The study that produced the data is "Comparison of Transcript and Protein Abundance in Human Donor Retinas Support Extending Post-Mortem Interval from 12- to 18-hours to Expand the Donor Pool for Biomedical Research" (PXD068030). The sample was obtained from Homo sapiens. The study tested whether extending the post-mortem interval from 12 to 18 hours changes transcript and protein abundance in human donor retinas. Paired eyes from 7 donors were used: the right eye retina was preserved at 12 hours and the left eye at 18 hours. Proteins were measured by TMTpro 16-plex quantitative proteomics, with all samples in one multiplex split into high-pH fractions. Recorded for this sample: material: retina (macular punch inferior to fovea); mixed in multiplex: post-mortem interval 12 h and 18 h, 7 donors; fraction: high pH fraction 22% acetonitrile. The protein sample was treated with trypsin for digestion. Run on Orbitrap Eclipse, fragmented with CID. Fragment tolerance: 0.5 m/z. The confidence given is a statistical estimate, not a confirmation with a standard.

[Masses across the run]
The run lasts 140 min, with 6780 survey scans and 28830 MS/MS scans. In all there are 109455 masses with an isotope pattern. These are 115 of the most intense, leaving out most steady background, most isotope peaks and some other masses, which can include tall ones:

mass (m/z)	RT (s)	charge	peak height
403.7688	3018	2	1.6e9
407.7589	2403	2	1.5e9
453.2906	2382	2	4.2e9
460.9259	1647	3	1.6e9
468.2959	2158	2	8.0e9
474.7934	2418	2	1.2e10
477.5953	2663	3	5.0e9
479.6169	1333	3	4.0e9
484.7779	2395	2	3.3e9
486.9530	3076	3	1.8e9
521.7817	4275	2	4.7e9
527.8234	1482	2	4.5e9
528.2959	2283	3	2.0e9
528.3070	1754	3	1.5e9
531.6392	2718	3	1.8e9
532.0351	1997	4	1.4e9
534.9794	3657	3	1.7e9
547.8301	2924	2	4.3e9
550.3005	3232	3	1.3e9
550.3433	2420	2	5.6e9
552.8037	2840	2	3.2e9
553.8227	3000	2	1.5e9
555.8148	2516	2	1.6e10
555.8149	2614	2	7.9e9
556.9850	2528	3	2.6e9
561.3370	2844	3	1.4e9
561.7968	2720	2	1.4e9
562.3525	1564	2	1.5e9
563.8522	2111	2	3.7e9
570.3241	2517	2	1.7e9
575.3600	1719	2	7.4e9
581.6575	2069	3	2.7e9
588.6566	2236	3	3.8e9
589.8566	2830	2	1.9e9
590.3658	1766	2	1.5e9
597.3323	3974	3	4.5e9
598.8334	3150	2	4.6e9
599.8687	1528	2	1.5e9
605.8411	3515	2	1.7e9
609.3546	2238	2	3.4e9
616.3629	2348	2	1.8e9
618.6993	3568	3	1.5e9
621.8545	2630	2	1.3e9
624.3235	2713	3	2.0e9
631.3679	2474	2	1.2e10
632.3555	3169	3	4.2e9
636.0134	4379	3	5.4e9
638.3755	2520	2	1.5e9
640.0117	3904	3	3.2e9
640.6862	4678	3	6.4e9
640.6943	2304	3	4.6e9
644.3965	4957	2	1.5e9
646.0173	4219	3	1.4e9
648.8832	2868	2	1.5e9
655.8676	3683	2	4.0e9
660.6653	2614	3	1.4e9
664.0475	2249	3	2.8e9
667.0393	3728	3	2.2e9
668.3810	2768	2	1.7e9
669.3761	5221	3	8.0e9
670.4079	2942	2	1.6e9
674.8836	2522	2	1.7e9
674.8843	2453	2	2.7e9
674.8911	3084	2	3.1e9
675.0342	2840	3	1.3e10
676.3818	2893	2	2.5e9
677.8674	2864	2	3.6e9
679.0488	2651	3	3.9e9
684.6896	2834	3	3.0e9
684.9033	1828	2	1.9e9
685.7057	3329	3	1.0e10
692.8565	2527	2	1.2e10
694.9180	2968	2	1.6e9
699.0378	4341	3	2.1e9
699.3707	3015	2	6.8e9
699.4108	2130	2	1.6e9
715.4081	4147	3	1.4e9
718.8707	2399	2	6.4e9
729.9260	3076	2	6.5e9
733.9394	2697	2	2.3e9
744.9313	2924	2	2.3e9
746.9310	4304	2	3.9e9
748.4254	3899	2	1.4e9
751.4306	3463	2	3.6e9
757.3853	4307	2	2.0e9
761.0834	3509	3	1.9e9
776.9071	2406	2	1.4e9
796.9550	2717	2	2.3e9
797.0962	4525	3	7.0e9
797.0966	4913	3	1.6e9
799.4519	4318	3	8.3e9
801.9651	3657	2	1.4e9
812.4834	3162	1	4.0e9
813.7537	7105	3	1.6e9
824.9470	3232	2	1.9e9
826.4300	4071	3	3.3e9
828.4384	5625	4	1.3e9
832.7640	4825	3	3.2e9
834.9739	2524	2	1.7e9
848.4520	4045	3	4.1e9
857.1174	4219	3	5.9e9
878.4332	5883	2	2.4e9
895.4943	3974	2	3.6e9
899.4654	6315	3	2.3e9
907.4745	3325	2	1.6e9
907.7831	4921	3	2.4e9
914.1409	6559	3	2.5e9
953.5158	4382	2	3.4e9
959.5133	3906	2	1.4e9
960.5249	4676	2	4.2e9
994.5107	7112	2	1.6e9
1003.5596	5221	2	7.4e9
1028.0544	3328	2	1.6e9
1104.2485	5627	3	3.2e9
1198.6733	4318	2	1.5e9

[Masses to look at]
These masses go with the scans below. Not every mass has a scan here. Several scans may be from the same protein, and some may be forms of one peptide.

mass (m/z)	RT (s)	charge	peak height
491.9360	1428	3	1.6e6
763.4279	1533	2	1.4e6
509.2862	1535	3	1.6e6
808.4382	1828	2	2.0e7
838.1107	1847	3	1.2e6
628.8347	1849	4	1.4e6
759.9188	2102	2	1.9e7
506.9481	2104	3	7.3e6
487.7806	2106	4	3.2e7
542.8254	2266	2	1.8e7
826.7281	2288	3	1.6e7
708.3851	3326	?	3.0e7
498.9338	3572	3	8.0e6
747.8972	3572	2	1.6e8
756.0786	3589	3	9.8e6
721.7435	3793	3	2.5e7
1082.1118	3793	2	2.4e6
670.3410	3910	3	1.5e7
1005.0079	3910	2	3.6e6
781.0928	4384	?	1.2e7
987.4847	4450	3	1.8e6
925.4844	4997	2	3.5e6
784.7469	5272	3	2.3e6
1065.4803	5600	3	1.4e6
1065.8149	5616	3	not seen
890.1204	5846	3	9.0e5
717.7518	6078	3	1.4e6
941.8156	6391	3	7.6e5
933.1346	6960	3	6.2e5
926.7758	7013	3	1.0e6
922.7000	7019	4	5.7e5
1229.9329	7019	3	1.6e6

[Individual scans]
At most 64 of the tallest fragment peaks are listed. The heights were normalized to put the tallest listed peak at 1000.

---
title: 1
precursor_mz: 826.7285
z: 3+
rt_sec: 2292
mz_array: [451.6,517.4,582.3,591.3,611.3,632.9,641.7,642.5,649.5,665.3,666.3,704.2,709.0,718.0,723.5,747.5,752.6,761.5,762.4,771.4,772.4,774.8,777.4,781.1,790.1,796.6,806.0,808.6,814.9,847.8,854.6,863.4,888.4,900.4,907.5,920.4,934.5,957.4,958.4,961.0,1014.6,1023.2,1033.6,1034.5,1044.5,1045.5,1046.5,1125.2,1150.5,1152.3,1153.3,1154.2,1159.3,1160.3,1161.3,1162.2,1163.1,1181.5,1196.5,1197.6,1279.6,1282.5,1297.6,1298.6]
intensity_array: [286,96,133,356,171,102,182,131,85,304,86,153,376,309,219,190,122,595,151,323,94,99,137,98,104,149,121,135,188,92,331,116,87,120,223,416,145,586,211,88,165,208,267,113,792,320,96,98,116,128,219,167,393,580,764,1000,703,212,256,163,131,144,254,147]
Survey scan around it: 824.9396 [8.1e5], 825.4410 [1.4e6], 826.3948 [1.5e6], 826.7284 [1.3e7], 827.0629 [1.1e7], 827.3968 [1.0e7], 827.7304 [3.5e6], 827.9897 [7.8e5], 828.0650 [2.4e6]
Match: [+304.2071]-EAC[+57.0215]PTGLYTHSGEC[+57.0215]C[+57.0215]K[+304.2071]
How sure: 0.99
Marked peaks: 591.3 (y7^2) | 611.3 (y2) | 641.7 (y8^2) | 649.5 (b9^2) | 665.3 (b3) | 666.3 (b3 M+1) | 709.0 (b10-H2O^2) | 718.0 (b10^2) | 723.5 (y9^2) | 752.6 (b11-H2O^2) | 761.5 (b11^2) | 771.4 (y3) | 772.4 (y3 M+1) | 781.1 (b12-H2O^2) | 790.1 (b12^2) | 808.6 (y11^2) | 854.6 (b13^2) | 863.4 (b5) | 900.4 (y4) | 907.5 (y13^2) | 920.4 (b6) | 934.5 (b14^2) | 957.4 (y5) | 958.4 (y5 M+1) | 1023.2 (y15^2) | 1033.6 (b7) | 1034.5 (b7 M+1) | 1044.5 (y6) | 1045.5 (y6 M+1) | 1181.5 (y7) | 1196.5 (b8) | 1197.6 (b8 M+1) | 1279.6 (b9-H2O) | 1282.5 (y8) | 1297.6 (b9) | 1298.6 (b9 M+1)

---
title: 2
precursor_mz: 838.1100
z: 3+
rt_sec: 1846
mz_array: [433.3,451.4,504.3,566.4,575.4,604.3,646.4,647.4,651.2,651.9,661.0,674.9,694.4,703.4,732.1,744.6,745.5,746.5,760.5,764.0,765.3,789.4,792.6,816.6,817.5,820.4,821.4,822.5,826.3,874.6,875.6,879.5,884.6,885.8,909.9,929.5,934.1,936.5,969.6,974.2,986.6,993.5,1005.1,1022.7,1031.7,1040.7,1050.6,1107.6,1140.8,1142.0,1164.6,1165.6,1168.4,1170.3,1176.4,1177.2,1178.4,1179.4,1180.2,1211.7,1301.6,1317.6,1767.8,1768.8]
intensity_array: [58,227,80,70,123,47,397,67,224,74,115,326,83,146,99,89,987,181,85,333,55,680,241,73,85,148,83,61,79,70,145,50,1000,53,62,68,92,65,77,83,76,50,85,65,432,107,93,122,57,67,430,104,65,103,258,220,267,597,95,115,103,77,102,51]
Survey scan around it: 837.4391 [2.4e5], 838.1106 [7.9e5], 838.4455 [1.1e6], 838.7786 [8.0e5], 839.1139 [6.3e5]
Match: [+304.2071]-GAAAAVPSGPGAHGGGGGGGAQDK[+304.2071]
How sure: 0.99
Marked peaks: 433.3 (b2) | 451.4 (y1) | 504.3 (b3) | 566.4 (y2) | 575.4 (b4) | 646.4 (b5) | 647.4 (b5 M+1) | 651.2 (y12^2) | 674.9 (b13^2) | 694.4 (y3) | 703.4 (b14^2) | 732.1 (b15^2) | 745.5 (b6) | 746.5 (b6 M+1) | 760.5 (b16^2) | 764.0 (y15^2) | 765.3 (y4) | 789.4 (b17^2) | 792.6 (y16^2) | 817.5 (b18^2) | 874.6 (b20^2) | 875.6 (y18-H2O^2) | 879.5 (y6) | 884.6 (y18^2) | 909.9 (b21^2) | 929.5 (b8) | 934.1 (y19^2) | 936.5 (y7) | 969.6 (y20^2) | 974.2 (b22^2) | 986.6 (b9) | 993.5 (y8) | 1005.1 (y21^2) | 1022.7 (b23-H2O^2) | 1031.7 (b23^2) | 1040.7 (y22^2) | 1050.6 (y9) | 1107.6 (y10) | 1140.8 (b11) | 1164.6 (y11) | 1165.6 (y11 M+1) | 1211.7 (b12) | 1301.6 (y12) | 1767.8 (y18) | 1768.8 (y18 M+1)

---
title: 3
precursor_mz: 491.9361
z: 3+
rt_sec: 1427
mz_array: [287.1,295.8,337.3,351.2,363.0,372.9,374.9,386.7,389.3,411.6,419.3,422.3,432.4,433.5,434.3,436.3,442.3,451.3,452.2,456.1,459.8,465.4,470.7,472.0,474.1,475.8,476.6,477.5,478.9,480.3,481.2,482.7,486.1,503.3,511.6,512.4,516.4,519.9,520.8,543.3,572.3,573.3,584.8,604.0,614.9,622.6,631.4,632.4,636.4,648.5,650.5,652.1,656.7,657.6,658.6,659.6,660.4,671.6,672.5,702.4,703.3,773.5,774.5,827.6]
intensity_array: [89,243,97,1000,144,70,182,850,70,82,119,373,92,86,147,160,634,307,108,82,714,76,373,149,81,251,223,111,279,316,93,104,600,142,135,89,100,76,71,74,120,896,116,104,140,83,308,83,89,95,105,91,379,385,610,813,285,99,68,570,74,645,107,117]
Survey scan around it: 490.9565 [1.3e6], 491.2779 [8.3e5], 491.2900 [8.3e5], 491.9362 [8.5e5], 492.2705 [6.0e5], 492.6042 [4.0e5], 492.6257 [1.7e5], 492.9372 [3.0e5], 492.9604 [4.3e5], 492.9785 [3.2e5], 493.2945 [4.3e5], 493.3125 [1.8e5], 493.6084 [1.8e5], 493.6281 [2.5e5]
Match: [+304.2071]-MHQAAQNTIR
How sure: 0.99
Marked peaks: 351.2 (b3^2) | 389.3 (y3) | 422.3 (b5^2) | 436.3 (b1) | 451.3 (y8^2) | 503.3 (y4) | 519.9 (y9^2) | 543.3 (b7^2) | 573.3 (b2) | 631.4 (y5) | 632.4 (y5 M+1) | 650.5 (b9^2) | 702.4 (y6) | 703.3 (y6 M+1) | 773.5 (y7) | 774.5 (y7 M+1)

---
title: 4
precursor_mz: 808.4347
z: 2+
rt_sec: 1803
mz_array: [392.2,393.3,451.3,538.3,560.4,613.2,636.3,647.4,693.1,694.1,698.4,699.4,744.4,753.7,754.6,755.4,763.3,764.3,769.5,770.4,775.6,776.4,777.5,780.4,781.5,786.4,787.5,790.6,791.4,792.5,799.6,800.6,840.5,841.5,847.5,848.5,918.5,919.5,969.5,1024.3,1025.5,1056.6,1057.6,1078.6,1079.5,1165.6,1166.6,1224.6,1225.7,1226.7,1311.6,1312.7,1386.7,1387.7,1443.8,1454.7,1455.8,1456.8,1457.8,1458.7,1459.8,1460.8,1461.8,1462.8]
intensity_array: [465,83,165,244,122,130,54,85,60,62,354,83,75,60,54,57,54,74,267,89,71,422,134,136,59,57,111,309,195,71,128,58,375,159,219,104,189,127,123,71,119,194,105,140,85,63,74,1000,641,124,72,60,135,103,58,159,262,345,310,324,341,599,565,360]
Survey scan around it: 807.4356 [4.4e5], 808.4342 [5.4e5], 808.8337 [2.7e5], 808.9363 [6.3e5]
Match: [+304.2071]-SPASEAAC[+57.0215]SK[+304.2071]
How sure: 0.99
Marked peaks: 392.2 (b1) | 393.3 (b1 M+1) | 451.3 (y1) | 538.3 (y2) | 560.4 (b3) | 613.2 (y9^2) | 647.4 (b4) | 698.4 (y3) | 699.4 (y3 M+1) | 769.5 (y4) | 770.4 (y4 M+1) | 776.4 (b5) | 777.5 (b5 M+1) | 799.6 (p-H2O^2) | 840.5 (y5) | 841.5 (y5 M+1) | 847.5 (b6) | 848.5 (b6 M+1) | 918.5 (b7) | 919.5 (b7 M+1) | 969.5 (y6) | 1056.6 (y7) | 1057.6 (y7 M+1) | 1078.6 (b8) | 1079.5 (b8 M+1) | 1165.6 (b9) | 1224.6 (y9) | 1225.7 (y9 M+1)

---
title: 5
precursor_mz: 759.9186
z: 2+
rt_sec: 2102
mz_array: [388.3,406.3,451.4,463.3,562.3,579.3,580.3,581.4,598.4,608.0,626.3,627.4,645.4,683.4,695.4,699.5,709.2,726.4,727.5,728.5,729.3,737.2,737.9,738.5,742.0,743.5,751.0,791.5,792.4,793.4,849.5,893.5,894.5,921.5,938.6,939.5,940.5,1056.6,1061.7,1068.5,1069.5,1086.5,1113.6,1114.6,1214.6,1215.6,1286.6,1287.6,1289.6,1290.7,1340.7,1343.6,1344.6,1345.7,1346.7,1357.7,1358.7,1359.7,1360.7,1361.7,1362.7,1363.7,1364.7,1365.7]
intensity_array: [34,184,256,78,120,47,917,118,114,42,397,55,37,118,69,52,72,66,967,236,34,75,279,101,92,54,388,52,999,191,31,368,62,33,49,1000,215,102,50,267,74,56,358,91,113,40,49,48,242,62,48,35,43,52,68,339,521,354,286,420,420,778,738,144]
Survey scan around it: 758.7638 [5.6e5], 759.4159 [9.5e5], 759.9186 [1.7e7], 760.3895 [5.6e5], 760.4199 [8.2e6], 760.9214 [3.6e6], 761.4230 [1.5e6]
Match: [+304.2071]-TGYTPDEK[+304.2071]
How sure: 0.99
Marked peaks: 406.3 (b1) | 451.4 (y1) | 463.3 (b2) | 562.3 (y2-H2O) | 580.3 (y2) | 581.4 (y2 M+1) | 598.4 (a3) | 626.3 (b3) | 627.4 (b3 M+1) | 695.4 (y3) | 699.5 (a4) | 727.5 (b4) | 728.5 (b4 M+1) | 751.0 (p-H2O^2) | 792.4 (y4) | 793.4 (y4 M+1) | 893.5 (y5) | 894.5 (y5 M+1) | 921.5 (b6-H2O) | 939.5 (b6) | 940.5 (b6 M+1) | 1056.6 (y6) | 1068.5 (b7) | 1069.5 (b7 M+1) | 1113.6 (y7) | 1114.6 (y7 M+1)

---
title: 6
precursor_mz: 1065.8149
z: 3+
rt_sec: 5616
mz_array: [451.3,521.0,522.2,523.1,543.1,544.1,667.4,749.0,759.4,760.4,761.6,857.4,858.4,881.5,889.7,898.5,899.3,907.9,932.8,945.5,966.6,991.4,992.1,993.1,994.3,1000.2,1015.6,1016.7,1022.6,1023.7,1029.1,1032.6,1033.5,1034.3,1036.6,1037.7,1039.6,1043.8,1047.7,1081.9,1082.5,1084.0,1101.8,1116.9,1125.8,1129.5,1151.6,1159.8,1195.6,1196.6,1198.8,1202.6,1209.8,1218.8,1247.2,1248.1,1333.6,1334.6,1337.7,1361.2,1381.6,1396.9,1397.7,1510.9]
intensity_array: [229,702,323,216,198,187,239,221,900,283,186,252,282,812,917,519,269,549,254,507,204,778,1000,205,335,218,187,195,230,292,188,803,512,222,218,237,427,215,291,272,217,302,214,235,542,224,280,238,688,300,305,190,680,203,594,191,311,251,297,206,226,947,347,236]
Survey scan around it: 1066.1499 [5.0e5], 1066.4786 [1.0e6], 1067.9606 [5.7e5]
Match: [+304.2071]-YDGSSDC[+57.0215]LMYDTTWYSSVDQLDLR at M+1
How sure: 0.90
Marked peaks: 749.0 (b10^2) | 759.4 (y6) | 760.4 (y6 M+1) | 858.4 (y7) | 898.5 (b13-H2O^2) | 907.9 (b13^2) | 945.5 (y8) | 991.4 (b14-H2O^2) | 1015.6 (y9-NH3) | 1032.6 (y9) | 1033.5 (y9 M+1) | 1081.9 (b15^2) | 1125.8 (b16^2) | 1195.6 (y10) | 1196.6 (y10 M+1) | 1202.6 (b8) | 1209.8 (b18-H2O^2) | 1218.8 (b18^2) | 1333.6 (b9) | 1334.6 (b9 M+1) | 1381.6 (y11) | 1396.9 (b21^2) | 1510.9 (b23^2)

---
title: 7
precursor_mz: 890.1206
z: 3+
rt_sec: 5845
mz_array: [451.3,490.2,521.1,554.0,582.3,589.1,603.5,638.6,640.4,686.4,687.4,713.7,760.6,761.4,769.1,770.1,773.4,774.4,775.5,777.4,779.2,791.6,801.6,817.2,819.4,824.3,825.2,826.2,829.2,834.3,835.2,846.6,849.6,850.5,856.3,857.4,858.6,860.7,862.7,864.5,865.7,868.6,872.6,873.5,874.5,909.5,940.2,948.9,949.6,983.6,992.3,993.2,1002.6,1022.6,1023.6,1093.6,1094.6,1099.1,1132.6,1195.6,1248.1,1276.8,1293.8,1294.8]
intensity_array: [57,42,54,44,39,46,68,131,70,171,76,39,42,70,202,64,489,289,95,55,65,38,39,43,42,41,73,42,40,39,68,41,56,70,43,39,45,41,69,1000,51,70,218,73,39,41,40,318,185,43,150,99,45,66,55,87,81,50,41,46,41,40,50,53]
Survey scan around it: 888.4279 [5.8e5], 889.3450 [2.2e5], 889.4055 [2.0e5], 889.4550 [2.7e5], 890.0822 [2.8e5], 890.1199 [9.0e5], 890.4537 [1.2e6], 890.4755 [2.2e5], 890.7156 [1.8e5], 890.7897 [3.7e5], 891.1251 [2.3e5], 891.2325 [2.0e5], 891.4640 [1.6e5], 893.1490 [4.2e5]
Match: [+304.2071]-AYQELLATVNEMDISPDEAVR
How sure: 0.90
Marked peaks: 686.4 (y6) | 687.4 (y6 M+1) | 769.1 (b11^2) | 773.4 (y7) | 774.4 (y7 M+1) | 909.5 (b5) | 948.9 (b14^2) | 992.3 (b15^2) | 1022.6 (b6) | 1023.6 (b6 M+1) | 1093.6 (b7) | 1132.6 (y10) | 1276.8 (b9-NH3) | 1293.8 (b9)

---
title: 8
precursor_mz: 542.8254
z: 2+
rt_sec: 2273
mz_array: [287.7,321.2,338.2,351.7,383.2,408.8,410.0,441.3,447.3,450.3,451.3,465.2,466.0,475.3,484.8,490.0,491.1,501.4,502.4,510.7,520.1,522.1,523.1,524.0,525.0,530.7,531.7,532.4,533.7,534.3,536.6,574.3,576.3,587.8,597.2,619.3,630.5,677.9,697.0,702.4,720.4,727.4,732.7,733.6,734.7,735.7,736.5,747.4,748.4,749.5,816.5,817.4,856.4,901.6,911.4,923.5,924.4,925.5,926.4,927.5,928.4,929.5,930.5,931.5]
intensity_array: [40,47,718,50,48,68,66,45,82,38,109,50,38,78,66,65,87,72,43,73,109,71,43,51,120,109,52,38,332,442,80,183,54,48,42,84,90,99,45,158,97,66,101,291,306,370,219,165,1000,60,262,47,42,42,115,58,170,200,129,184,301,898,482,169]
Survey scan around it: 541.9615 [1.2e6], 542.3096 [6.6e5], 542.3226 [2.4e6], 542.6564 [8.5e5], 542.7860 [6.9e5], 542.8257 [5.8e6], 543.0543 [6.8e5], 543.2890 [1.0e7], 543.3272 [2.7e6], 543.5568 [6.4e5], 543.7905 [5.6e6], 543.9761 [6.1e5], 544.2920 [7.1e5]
Match: [+304.2071]-GIVQNLH
How sure: 0.95
Marked peaks: 383.2 (y3) | 447.3 (a2) | 475.3 (b2) | 533.7 (p-H2O^2) | 574.3 (b3) | 702.4 (b4) | 816.5 (b5) | 817.4 (b5 M+1) | 901.6 (a6) | 929.5 (b6) | 930.5 (b6 M+1)

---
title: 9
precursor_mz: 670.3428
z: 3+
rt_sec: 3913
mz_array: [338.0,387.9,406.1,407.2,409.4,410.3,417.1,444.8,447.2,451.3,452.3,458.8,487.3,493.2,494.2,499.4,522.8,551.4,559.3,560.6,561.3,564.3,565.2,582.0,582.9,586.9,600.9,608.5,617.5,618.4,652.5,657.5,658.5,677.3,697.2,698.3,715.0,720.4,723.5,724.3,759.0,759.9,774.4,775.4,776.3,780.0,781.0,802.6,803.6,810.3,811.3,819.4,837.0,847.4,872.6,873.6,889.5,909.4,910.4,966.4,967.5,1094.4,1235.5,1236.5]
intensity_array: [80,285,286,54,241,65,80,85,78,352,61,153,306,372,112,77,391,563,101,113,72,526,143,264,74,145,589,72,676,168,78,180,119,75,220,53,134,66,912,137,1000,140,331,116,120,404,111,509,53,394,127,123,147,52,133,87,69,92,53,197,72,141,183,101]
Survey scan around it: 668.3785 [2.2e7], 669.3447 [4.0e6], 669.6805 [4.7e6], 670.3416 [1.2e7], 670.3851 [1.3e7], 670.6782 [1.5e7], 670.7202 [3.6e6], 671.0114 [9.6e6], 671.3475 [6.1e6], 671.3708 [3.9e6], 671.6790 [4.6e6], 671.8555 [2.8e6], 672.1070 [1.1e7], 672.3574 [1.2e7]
Match: [+304.2071]-AAPDDPSGFAVLASC[+57.0215]AR
How sure: 0.99
Marked peaks: 406.1 (y3) | 407.2 (y3 M+1) | 447.2 (b2) | 493.2 (y4) | 494.2 (y4 M+1) | 499.4 (b8-H2O^2) | 564.3 (y5) | 565.2 (y5 M+1) | 582.0 (b9^2) | 608.5 (b10-H2O^2) | 617.5 (b10^2) | 677.3 (y6) | 723.5 (b12^2) | 759.0 (b13^2) | 774.4 (b5) | 775.4 (b5 M+1) | 776.3 (y7) | 802.6 (b14^2) | 847.4 (y8) | 1235.5 (y12) | 1236.5 (y12 M+1)

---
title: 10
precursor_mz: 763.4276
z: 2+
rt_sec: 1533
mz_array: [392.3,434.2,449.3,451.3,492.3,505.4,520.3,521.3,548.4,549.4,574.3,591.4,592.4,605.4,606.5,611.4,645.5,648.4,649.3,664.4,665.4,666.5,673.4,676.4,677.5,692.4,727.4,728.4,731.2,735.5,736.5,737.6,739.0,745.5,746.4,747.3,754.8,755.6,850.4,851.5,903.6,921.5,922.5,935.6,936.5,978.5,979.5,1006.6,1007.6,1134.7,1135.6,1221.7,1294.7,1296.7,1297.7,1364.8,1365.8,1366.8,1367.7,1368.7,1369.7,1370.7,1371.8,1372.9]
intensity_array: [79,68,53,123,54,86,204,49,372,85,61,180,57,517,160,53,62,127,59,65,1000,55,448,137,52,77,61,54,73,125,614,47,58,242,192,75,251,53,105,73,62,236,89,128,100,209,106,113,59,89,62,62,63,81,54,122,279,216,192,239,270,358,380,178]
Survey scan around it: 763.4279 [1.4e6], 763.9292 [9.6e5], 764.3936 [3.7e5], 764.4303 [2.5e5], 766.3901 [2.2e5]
Match: [+304.2071]-QNESSQPK[+304.2071]
How sure: 0.90
Marked peaks: 434.2 (y1-NH3) | 451.3 (y1) | 548.4 (y2) | 549.4 (y2 M+1) | 648.4 (a3) | 676.4 (y3 or b3) | 745.5 (y4-H2O or b4-H2O) | 754.8 (p-H2O^2) | 850.4 (y5 or b5) | 978.5 (b6)

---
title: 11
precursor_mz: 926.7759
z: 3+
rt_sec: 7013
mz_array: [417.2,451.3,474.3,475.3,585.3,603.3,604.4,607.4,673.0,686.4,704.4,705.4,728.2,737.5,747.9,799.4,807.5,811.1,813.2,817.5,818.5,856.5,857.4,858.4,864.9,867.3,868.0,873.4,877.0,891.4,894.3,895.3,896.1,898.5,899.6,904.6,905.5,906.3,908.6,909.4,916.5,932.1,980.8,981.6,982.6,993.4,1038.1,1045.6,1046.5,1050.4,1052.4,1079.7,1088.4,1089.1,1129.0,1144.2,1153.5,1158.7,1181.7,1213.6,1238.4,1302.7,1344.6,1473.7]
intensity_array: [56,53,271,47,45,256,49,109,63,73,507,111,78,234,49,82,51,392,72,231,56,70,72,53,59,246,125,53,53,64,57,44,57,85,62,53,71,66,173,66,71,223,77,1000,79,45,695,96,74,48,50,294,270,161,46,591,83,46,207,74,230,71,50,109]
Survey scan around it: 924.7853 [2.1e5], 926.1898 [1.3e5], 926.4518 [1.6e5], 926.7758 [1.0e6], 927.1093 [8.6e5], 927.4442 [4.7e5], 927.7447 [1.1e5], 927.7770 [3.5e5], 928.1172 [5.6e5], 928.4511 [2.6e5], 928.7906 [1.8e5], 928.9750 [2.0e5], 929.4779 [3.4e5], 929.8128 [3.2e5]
Match: [+304.2071]-NSEGDENYMEFLEVLTEGLER
How sure: 0.99
Marked peaks: 417.2 (y3) | 474.3 (y4) | 475.3 (y4 M+1) | 585.3 (y5-H2O) | 603.3 (y5) | 604.4 (y5 M+1) | 607.4 (a3) | 686.4 (y6-H2O) | 704.4 (y6) | 705.4 (y6 M+1) | 737.5 (b10^2) | 799.4 (y7-H2O) | 807.5 (b5) | 811.1 (b11^2) | 817.5 (y7) | 818.5 (y7 M+1) | 864.9 (y14^2) | 867.3 (b12^2) | 898.5 (y8-H2O) | 916.5 (y8) | 932.1 (b13^2) | 981.6 (b14^2) | 1038.1 (b15^2) | 1045.6 (y9) | 1046.5 (y9 M+1) | 1050.4 (b7) | 1079.7 (b16-H2O^2) | 1088.4 (b16^2) | 1144.2 (b17-H2O^2) | 1153.5 (b17^2) | 1158.7 (y10) | 1181.7 (b18^2) | 1213.6 (b8) | 1238.4 (b19^2) | 1302.7 (b20^2) | 1344.6 (b9) | 1473.7 (b10)

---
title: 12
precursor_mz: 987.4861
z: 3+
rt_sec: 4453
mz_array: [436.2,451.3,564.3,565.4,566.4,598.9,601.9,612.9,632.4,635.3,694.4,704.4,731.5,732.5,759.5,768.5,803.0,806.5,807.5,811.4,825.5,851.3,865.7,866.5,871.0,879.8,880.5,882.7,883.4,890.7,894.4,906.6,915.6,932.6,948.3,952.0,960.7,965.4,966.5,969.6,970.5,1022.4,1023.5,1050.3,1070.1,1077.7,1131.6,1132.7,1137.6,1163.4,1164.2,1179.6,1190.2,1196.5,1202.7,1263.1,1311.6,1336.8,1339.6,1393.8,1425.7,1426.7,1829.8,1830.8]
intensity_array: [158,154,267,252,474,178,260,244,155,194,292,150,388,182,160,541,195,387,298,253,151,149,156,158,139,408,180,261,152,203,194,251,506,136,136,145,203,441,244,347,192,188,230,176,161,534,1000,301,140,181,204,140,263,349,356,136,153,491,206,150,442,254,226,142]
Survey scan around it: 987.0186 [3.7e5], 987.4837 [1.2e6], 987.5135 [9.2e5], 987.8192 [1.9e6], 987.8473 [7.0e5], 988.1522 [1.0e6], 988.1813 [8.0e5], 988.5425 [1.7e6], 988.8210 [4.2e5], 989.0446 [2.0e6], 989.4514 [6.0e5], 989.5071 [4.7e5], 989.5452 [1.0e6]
Match: [+304.2071]-DLVVYENSSNPVC[+57.0215]TLNDTAQFNR
How sure: 0.99
Marked peaks: 436.2 (y3) | 564.3 (y4) | 632.4 (b3) | 635.3 (y5) | 731.5 (b4) | 732.5 (b4 M+1) | 759.5 (y13-H2O^2) | 768.5 (y13^2) | 811.4 (b12^2) | 825.5 (y14^2) | 851.3 (y7) | 866.5 (a5) | 882.7 (b13-H2O^2) | 894.4 (b5) | 960.7 (y17-H2O^2) | 965.4 (y8) | 966.5 (y8 M+1) | 969.6 (y17^2) | 1023.5 (b6) | 1137.6 (b7) | 1179.6 (y10) | 1190.2 (b19-H2O^2) | 1263.1 (b20^2) | 1311.6 (b9) | 1336.8 (b21^2) | 1339.6 (y11) | 1393.8 (b22^2) | 1425.7 (b10) | 1426.7 (b10 M+1)

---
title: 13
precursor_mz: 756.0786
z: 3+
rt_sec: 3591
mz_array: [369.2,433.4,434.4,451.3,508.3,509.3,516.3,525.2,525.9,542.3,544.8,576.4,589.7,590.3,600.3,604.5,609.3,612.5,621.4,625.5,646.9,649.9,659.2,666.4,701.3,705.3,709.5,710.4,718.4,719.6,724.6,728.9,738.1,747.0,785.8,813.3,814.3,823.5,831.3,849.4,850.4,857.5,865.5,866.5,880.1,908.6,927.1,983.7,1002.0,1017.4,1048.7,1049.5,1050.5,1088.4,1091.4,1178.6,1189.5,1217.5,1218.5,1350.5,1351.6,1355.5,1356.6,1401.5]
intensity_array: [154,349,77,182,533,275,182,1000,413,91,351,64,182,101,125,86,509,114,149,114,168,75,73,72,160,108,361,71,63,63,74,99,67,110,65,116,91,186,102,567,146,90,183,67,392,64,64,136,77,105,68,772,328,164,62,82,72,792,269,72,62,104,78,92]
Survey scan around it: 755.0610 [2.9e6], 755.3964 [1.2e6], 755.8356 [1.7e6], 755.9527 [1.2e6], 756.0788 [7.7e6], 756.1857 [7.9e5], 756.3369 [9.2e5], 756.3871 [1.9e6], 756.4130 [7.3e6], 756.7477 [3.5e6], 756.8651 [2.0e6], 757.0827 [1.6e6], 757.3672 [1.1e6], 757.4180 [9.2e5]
Match: [+304.2071]-AEAEGSPAAEPSPFLGK[+304.2071]
How sure: 0.99
Marked peaks: 433.4 (y5^2 or y1-H2O) | 451.3 (y1) | 508.3 (y2) | 525.2 (y7^2) | 544.8 (b9^2) | 576.4 (b3) | 589.7 (y8^2) | 600.3 (b10-H2O^2) | 609.3 (b10^2) | 621.4 (y3) | 625.5 (y9^2) | 701.3 (b12^2) | 705.3 (b4) | 709.5 (y11^2) | 823.5 (b14^2) | 831.3 (b6-H2O) | 849.4 (b6) | 850.4 (b6 M+1) | 865.5 (y5) | 866.5 (y5 M+1) | 880.1 (b15^2) | 908.6 (b16^2) | 1017.4 (b8) | 1049.5 (y7) | 1050.5 (y7 M+1) | 1088.4 (b9) | 1178.6 (y8) | 1217.5 (b10) | 1218.5 (b10 M+1) | 1401.5 (b12)

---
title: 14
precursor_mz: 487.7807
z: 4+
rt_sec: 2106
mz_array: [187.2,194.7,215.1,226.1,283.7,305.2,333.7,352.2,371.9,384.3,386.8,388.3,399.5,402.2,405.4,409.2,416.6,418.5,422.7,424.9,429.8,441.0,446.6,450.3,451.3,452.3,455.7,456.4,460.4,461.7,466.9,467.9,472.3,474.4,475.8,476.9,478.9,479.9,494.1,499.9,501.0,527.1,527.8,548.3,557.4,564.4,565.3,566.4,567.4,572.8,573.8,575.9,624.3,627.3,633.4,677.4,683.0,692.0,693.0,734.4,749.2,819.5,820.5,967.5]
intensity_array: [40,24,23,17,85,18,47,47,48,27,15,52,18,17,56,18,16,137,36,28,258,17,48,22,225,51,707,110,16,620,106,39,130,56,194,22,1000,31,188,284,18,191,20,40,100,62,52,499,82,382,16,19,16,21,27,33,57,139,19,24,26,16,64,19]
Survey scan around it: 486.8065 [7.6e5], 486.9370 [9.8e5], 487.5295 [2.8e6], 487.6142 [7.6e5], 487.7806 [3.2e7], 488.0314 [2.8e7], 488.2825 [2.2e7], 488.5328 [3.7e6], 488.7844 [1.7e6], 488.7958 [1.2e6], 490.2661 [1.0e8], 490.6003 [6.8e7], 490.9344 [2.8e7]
Match: TLHPDLGTDK[+304.2071]DK[+304.2071]
How sure: 0.99
Marked peaks: 187.2 (a2) | 215.1 (b2) | 283.7 (y2^2) | 352.2 (b3) | 418.5 (b8^2) | 451.3 (y1) | 452.3 (y1 M+1) | 461.7 (b10^3) | 466.9 (b9-H2O^2) | 475.8 (b9^2) | 499.9 (y3^2 or b11^3) | 557.4 (y4^2) | 564.4 (b5) | 566.4 (y2) | 567.4 (y2 M+1) | 677.4 (b6) | 692.0 (b10^2) | 734.4 (b7)

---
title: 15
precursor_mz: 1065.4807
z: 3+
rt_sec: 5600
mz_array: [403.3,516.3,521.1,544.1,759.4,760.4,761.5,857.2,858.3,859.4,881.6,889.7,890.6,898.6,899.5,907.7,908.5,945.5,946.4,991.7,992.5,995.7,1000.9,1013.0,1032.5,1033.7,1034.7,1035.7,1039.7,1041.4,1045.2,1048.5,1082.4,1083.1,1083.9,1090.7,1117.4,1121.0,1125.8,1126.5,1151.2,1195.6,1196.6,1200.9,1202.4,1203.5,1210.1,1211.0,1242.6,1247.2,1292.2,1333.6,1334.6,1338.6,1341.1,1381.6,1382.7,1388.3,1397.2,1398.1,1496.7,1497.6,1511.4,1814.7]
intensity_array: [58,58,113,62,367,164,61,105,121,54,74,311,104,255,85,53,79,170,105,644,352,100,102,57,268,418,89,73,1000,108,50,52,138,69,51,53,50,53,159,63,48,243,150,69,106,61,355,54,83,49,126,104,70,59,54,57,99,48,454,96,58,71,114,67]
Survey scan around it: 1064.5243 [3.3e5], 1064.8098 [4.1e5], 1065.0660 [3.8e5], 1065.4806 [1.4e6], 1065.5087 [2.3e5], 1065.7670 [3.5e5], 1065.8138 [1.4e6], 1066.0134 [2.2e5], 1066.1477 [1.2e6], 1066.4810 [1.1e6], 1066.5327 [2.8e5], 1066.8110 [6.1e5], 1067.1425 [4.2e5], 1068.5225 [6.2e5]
Match: [+304.2071]-YDGSSDC[+57.0215]LMYDTTWYSSVDQLDLR
How sure: 0.90
Marked peaks: 403.3 (y3) | 516.3 (y4) | 759.4 (y6) | 760.4 (y6 M+1) | 857.2 (b12^2) | 858.3 (y7) | 859.4 (y7 M+1) | 898.6 (b13-H2O^2) | 945.5 (y8) | 946.4 (y8 M+1) | 991.7 (b14-H2O^2) | 1000.9 (b14^2) | 1032.5 (y9) | 1082.4 (b15^2) | 1125.8 (b16^2) | 1195.6 (y10) | 1196.6 (y10 M+1) | 1202.4 (b8) | 1203.5 (b8 M+1) | 1333.6 (b9) | 1334.6 (b9 M+1) | 1381.6 (y11) | 1496.7 (b10)

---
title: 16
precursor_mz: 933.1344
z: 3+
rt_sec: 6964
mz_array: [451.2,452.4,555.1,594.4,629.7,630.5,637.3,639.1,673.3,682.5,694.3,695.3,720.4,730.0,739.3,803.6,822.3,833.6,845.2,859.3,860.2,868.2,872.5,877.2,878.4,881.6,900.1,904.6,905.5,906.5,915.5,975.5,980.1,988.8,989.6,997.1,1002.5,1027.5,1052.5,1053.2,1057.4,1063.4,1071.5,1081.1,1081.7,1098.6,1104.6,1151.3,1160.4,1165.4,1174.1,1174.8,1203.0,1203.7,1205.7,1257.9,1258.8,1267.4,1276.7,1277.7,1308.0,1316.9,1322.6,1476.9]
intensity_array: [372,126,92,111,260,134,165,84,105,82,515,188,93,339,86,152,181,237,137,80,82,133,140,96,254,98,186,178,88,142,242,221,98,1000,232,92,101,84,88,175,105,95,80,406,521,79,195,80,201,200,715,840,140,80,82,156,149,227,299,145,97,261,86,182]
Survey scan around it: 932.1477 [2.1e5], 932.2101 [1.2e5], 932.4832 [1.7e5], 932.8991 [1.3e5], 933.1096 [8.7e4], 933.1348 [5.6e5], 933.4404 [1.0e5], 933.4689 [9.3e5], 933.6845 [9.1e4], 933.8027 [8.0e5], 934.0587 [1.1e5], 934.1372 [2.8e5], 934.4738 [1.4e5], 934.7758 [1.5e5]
Match: [+304.2071]-STNLLAAETASLEEQLQGWGEVM[+15.9949]
How sure: 0.99
Marked peaks: 451.2 (y4) | 637.3 (y5) | 682.5 (b11^2) | 694.3 (y6) | 695.3 (y6 M+1) | 720.4 (b4) | 730.0 (b12-H2O^2) | 803.6 (b13^2) | 822.3 (y7) | 833.6 (b5) | 868.2 (b14^2) | 904.6 (b6) | 905.5 (b6 M+1) | 988.8 (b16^2) | 1052.5 (b17^2) | 1063.4 (y9) | 1081.1 (b18^2) | 1104.6 (b8) | 1165.4 (b19-H2O^2) | 1174.1 (b19^2) | 1203.0 (b20^2) | 1205.7 (b9) | 1267.4 (b21^2) | 1276.7 (b10) | 1277.7 (b10 M+1) | 1316.9 (b22^2) | 1476.9 (b12)

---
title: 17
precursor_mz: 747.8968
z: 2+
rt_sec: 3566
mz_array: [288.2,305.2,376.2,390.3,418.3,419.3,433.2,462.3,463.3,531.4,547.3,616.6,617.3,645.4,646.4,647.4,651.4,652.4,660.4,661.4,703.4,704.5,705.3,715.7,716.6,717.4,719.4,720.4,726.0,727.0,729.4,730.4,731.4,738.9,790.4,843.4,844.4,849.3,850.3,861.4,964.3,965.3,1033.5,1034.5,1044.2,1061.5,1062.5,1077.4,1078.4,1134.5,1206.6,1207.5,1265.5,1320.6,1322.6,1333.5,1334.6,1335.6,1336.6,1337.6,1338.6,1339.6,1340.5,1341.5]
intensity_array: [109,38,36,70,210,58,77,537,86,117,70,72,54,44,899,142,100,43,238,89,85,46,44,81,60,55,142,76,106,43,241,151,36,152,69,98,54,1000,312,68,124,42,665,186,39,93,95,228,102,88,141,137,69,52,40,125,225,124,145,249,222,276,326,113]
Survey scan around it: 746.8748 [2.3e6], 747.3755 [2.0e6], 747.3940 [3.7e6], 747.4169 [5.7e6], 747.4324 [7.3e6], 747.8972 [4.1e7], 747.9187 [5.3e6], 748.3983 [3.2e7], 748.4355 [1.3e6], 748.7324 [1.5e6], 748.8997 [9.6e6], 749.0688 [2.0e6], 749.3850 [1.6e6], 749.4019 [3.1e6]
Match: [+304.2071]-LLN[+0.9840]GSAGDTWR
How sure: 0.98
Marked peaks: 390.3 (a1) | 418.3 (b1) | 419.3 (b1 M+1) | 462.3 (y3) | 463.3 (y3 M+1) | 531.4 (b2) | 646.4 (b3) | 647.4 (b3 M+1) | 703.4 (b4) | 704.5 (b4 M+1) | 738.9 (p-H2O^2) | 790.4 (b5) | 843.4 (b6-H2O) | 849.3 (y8) | 850.3 (y8 M+1) | 861.4 (b6) | 964.3 (y9) | 965.3 (y9 M+1) | 1033.5 (b8) | 1034.5 (b8 M+1) | 1077.4 (y10) | 1078.4 (y10 M+1) | 1134.5 (b9) | 1320.6 (b10)

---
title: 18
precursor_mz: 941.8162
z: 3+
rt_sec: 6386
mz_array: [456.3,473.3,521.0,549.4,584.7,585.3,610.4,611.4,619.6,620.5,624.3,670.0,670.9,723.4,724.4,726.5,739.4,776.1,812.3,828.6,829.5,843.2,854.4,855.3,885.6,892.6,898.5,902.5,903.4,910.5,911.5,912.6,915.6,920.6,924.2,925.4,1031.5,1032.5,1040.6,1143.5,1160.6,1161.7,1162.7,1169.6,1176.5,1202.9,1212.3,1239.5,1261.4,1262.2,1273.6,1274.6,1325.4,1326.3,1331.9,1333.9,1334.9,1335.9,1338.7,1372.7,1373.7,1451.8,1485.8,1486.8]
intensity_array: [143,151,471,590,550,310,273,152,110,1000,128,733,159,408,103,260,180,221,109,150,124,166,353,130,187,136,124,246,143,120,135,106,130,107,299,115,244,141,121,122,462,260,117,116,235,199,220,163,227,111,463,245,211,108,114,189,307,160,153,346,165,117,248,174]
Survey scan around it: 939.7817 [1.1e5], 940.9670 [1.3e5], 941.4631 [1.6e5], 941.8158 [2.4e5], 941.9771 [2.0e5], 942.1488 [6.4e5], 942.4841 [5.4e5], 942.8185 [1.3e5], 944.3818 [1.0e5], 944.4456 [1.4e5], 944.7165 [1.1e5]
Match: [+304.2071]-DGFVMGEGAAVLVLEEYEHAVQR
How sure: 0.99
Marked peaks: 456.3 (b6^2 or y4-NH3) | 473.3 (y4) | 521.0 (b7^2) | 549.4 (b8^2) | 610.4 (y5) | 620.5 (b10^2) | 624.3 (b3) | 670.0 (b11^2) | 723.4 (b4) | 724.4 (b4 M+1) | 726.5 (b12^2) | 739.4 (y6) | 776.1 (b13^2) | 828.6 (y14^2) | 854.4 (b5) | 855.3 (b5 M+1) | 892.6 (y16^2) | 902.5 (y7) | 903.4 (y7 M+1) | 911.5 (b6) | 1031.5 (y8) | 1032.5 (y8 M+1) | 1040.6 (b7) | 1143.5 (y9-NH3) | 1160.6 (y9) | 1161.7 (y9 M+1) | 1202.9 (y22^2 or b20-H2O^2) | 1239.5 (b10) | 1261.4 (b21^2) | 1273.6 (y10) | 1274.6 (y10 M+1) | 1325.4 (b22^2) | 1338.7 (b11) | 1372.7 (y11) | 1373.7 (y11 M+1) | 1451.8 (b12) | 1485.8 (y12) | 1486.8 (y12 M+1)

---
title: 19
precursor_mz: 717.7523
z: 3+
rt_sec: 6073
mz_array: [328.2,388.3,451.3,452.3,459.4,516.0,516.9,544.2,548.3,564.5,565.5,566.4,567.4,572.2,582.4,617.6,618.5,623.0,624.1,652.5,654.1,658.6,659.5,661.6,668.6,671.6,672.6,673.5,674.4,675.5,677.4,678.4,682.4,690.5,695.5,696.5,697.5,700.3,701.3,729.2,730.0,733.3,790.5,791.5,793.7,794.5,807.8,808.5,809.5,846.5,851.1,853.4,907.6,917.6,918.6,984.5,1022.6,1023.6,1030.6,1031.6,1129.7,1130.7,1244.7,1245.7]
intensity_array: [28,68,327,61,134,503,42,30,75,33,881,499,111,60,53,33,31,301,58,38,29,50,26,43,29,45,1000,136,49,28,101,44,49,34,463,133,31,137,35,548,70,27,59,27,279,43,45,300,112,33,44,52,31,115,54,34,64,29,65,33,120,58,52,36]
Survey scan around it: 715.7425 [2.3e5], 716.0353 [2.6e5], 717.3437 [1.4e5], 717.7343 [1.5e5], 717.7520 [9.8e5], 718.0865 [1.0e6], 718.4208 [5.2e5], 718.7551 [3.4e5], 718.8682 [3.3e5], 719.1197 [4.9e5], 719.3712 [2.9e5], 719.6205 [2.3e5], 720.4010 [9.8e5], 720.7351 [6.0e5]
Match: [+304.2071]-LADELALVDVLEDK[+304.2071]
How sure: 0.50
Other possibilities: [+304.2071]-LADELALVDVIEDK[+304.2071] [0.50]
Marked peaks for the leading candidate: 451.3 (y1) | 452.3 (y1 M+1) | 459.4 (b6^2) | 516.0 (b7^2) | 548.3 (y2-H2O) | 565.5 (b8^2) | 566.4 (y2) | 567.4 (y2 M+1) | 623.0 (b9^2) | 672.6 (b10^2) | 677.4 (y3-H2O) | 695.5 (y3) | 696.5 (y3 M+1) | 729.2 (b11^2) | 790.5 (y4-H2O) | 793.7 (b12^2) | 808.5 (y4) | 809.5 (y4 M+1) | 846.5 (b5) | 851.1 (b13^2) | 907.6 (y5) | 917.6 (b6) | 918.6 (b6 M+1) | 1022.6 (y6) | 1023.6 (y6 M+1) | 1030.6 (b7) | 1031.6 (b7 M+1) | 1129.7 (b8) | 1130.7 (b8 M+1) | 1244.7 (b9) | 1245.7 (b9 M+1)

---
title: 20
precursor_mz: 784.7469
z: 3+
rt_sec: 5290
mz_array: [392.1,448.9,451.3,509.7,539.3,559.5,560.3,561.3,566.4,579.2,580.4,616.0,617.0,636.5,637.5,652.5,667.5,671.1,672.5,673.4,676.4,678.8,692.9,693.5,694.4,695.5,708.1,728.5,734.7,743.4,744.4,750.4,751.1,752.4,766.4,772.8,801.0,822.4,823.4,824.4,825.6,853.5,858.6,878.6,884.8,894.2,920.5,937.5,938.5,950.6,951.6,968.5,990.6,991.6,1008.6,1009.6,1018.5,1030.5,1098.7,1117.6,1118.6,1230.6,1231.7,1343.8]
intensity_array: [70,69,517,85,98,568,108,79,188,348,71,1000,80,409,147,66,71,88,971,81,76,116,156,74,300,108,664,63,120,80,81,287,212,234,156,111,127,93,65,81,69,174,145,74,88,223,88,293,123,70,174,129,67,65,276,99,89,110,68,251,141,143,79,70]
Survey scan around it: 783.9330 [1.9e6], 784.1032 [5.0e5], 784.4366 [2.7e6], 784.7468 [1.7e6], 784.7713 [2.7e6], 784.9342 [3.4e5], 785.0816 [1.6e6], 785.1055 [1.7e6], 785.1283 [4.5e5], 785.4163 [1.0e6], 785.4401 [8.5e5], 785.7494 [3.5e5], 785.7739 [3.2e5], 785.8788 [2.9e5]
Match: [+304.2071]-VIEHIMEDLDTN[+0.9840]ADK[+304.2071]
How sure: 0.98
Marked peaks: 448.9 (b5^2) | 451.3 (y1) | 566.4 (y2) | 579.2 (b7^2) | 636.5 (b8^2) | 692.9 (b9^2) | 750.4 (b10^2) | 752.4 (y4) | 801.0 (b11^2) | 853.5 (y5) | 858.6 (b12^2) | 878.6 (b5-H2O) | 894.2 (b13^2) | 950.6 (y6-H2O) | 951.6 (b14^2) | 968.5 (y6)

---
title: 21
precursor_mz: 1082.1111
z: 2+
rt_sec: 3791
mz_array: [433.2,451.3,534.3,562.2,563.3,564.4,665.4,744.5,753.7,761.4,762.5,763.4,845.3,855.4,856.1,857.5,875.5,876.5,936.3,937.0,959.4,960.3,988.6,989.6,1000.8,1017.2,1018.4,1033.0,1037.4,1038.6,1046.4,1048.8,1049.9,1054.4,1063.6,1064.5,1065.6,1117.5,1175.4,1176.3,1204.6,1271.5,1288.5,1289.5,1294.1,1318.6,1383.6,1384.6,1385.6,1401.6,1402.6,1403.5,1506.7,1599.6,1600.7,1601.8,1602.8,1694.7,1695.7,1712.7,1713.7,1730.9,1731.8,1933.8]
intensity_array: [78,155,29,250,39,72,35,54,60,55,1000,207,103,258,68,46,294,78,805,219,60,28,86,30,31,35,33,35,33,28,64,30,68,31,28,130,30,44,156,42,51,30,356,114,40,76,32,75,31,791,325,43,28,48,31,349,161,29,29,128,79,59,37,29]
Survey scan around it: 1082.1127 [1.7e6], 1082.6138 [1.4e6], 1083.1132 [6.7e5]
Match: [+304.2071]-QEPGENSEILPTLK[+304.2071]
How sure: 0.99
Marked peaks: 451.3 (y1) | 534.3 (a2) | 562.2 (b2) | 563.3 (b2 M+1) | 564.4 (y2) | 665.4 (y3) | 762.5 (y4) | 763.4 (y4 M+1) | 845.3 (b5) | 857.5 (y5-H2O) | 875.5 (y5) | 876.5 (y5 M+1) | 959.4 (b6) | 960.3 (b6 M+1) | 988.6 (y6) | 989.6 (y6 M+1) | 1046.4 (b7) | 1117.5 (y7) | 1175.4 (b8) | 1176.3 (b8 M+1) | 1204.6 (y8) | 1271.5 (b9-NH3) | 1288.5 (b9) | 1289.5 (b9 M+1) | 1318.6 (y9) | 1383.6 (b10-H2O) | 1384.6 (b10-NH3) | 1385.6 (b10-NH3 M+1) | 1401.6 (b10) | 1402.6 (b10 M+1) | 1599.6 (b12) | 1600.7 (b12 M+1) | 1601.8 (y12) | 1602.8 (y12 M+1) | 1712.7 (b13) | 1713.7 (b13 M+1) | 1730.9 (y13) | 1731.8 (y13 M+1)

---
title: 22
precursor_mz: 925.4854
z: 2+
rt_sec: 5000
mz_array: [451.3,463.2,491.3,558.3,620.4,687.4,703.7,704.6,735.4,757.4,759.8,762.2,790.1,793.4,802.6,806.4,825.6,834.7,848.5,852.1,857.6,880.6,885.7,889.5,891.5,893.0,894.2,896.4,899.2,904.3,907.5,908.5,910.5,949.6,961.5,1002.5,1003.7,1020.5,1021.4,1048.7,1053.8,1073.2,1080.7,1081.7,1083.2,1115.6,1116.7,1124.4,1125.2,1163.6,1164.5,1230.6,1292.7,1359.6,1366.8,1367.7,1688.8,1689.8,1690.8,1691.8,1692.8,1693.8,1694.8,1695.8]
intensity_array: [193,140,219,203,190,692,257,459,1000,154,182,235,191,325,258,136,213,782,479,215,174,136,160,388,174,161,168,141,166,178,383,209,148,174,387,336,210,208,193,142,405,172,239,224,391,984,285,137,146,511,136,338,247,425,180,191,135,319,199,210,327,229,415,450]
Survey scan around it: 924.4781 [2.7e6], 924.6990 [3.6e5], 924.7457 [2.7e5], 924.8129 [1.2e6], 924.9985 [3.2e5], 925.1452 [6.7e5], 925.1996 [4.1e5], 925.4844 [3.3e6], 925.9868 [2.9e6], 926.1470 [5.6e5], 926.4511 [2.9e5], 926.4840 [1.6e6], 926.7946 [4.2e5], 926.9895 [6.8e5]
Match: [+304.2071]-WEDILSDEVNVAR
How sure: 0.99
Marked peaks: 463.2 (a1) | 491.3 (b1) | 558.3 (y5) | 620.4 (b2) | 687.4 (y6) | 735.4 (b3) | 848.5 (b4) | 889.5 (y8) | 961.5 (b5) | 1002.5 (y9) | 1048.7 (b6) | 1115.6 (y10) | 1116.7 (y10 M+1) | 1163.6 (b7) | 1164.5 (b7 M+1) | 1230.6 (y11) | 1292.7 (b8) | 1359.6 (y12)

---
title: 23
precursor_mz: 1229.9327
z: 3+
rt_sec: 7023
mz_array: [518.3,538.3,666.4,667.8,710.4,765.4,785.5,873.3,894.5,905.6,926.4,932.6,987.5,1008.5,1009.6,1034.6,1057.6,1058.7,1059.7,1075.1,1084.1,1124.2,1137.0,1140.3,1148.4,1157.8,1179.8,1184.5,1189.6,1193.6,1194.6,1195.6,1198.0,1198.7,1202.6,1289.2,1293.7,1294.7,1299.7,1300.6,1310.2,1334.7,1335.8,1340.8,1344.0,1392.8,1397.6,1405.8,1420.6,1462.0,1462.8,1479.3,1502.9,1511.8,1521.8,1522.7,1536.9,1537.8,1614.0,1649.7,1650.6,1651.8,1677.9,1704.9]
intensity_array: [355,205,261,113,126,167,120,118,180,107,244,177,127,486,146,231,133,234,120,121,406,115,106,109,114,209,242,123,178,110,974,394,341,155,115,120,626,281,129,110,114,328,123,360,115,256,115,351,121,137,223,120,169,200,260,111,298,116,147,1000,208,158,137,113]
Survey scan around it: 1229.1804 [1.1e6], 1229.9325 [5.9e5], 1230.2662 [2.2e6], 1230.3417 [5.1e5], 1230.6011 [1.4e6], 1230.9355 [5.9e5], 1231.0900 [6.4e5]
Match: [+304.2071]-NVPGIDSAYLAMDTEEGVEVVWNEVQFSER
How sure: 0.99
Marked peaks: 518.3 (b2) | 538.3 (y4) | 666.4 (y5) | 765.4 (y6) | 785.5 (b5) | 894.5 (y7) | 932.6 (b15-H2O^2) | 987.5 (b7) | 1008.5 (y8) | 1009.6 (y8 M+1) | 1034.6 (b17^2) | 1058.7 (b8) | 1059.7 (b8 M+1) | 1075.1 (b18-H2O^2) | 1084.1 (b18^2) | 1194.6 (y9) | 1195.6 (y9 M+1) | 1198.0 (b20^2) | 1293.7 (y10) | 1294.7 (y10 M+1) | 1334.7 (b10) | 1335.8 (b10 M+1) | 1340.8 (b22^2) | 1392.8 (y11) | 1397.6 (b23^2) | 1405.8 (b11) | 1502.9 (b25-H2O^2) | 1511.8 (b25^2) | 1521.8 (y12) | 1522.7 (y12 M+1) | 1536.9 (b12) | 1537.8 (b12 M+1) | 1649.7 (b27^2) | 1651.8 (b13) | 1677.9 (y14)

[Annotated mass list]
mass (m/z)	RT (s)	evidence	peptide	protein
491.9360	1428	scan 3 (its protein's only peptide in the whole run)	[+304.2071]-MHQAAQNTIR	BBIP1 (rests on one peptide)
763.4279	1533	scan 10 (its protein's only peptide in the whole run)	[+304.2071]-QNESSQPK[+304.2071]	MKI67 (rests on one peptide)
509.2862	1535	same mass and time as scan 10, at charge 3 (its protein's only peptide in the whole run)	[+304.2071]-QNESSQPK[+304.2071]	MKI67 (rests on one peptide)
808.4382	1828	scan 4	[+304.2071]-SPASEAAC[+57.0215]SK[+304.2071]	RTN3
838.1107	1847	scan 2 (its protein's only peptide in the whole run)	[+304.2071]-GAAAAVPSGPGAHGGGGGGGAQDK[+304.2071]	KCTD8 (rests on one peptide)
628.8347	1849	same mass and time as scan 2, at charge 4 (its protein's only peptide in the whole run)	[+304.2071]-GAAAAVPSGPGAHGGGGGGGAQDK[+304.2071]	KCTD8 (rests on one peptide)
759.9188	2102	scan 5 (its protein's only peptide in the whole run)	[+304.2071]-TGYTPDEK[+304.2071]	NDUFB6 (rests on one peptide)
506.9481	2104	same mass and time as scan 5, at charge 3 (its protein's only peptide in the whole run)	[+304.2071]-TGYTPDEK[+304.2071]	NDUFB6 (rests on one peptide)
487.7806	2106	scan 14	TLHPDLGTDK[+304.2071]DK[+304.2071]	LDHA
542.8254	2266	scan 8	[+304.2071]-GIVQNLH	SHPK
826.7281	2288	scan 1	[+304.2071]-EAC[+57.0215]PTGLYTHSGEC[+57.0215]C[+57.0215]K[+304.2071]	NGFR
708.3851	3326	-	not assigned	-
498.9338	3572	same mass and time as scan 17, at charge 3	[+304.2071]-LLN[+0.9840]GSAGDTWR	NGFR
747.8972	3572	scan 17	[+304.2071]-LLN[+0.9840]GSAGDTWR	NGFR
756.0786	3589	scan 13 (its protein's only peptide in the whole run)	[+304.2071]-AEAEGSPAAEPSPFLGK[+304.2071]	CASZ1 (rests on one peptide)
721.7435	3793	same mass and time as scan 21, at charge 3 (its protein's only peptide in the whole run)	[+304.2071]-QEPGENSEILPTLK[+304.2071]	GPX3 (rests on one peptide)
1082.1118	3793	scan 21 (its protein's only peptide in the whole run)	[+304.2071]-QEPGENSEILPTLK[+304.2071]	GPX3 (rests on one peptide)
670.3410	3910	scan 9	[+304.2071]-AAPDDPSGFAVLASC[+57.0215]AR	SHPK
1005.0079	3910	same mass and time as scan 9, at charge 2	[+304.2071]-AAPDDPSGFAVLASC[+57.0215]AR	SHPK
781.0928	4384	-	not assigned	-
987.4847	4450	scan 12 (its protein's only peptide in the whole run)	[+304.2071]-DLVVYENSSNPVC[+57.0215]TLNDTAQFNR	NKRF (rests on one peptide)
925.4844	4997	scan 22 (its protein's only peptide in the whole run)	[+304.2071]-WEDILSDEVNVAR	CRTAC1 (rests on one peptide)
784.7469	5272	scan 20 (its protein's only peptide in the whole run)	[+304.2071]-VIEHIMEDLDTN[+0.9840]ADK[+304.2071]	S100A9 (rests on one peptide)
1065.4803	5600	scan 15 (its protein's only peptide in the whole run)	[+304.2071]-YDGSSDC[+57.0215]LMYDTTWYSSVDQLDLR	CLDN12 (rests on one peptide)
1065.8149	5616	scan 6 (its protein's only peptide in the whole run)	[+304.2071]-YDGSSDC[+57.0215]LMYDTTWYSSVDQLDLR at M+1	CLDN12 (rests on one peptide)
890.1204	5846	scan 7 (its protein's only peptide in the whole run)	[+304.2071]-AYQELLATVNEMDISPDEAVR	TIMELESS (rests on one peptide)
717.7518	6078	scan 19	[+304.2071]-LADELALVDVLEDK[+304.2071] (I or L uncertain)	LDHA (or a close relative)
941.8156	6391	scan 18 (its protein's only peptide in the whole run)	[+304.2071]-DGFVMGEGAAVLVLEEYEHAVQR	OXSM (rests on one peptide)
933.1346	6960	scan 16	[+304.2071]-STNLLAAETASLEEQLQGWGEVM[+15.9949]	ARL6IP1
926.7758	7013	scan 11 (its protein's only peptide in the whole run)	[+304.2071]-NSEGDENYMEFLEVLTEGLER	SLC12A4 (rests on one peptide)
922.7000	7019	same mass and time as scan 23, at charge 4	[+304.2071]-NVPGIDSAYLAMDTEEGVEVVWNEVQFSER	NRBP1
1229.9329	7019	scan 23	[+304.2071]-NVPGIDSAYLAMDTEEGVEVVWNEVQFSER	NRBP1

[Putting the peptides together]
- Scans 1 and 17: 2 peptides of Tumor necrosis factor receptor superfamily member 16 (NGFR, P08138). These scans cover residues 30-45 and 350-360 of its 427 residues.
- Scans 8 and 9: 2 peptides of Sedoheptulokinase (SHPK, Q9UHJ6). These scans cover residues 24-40 and 405-411 of its 478 residues.
- Scans 14 and 19: 2 peptides of L-lactate dehydrogenase A chain (LDHA, P00338). These scans cover residues 44-57 and 213-224 of its 332 residues. 1 of the peptides could also come from a close relative.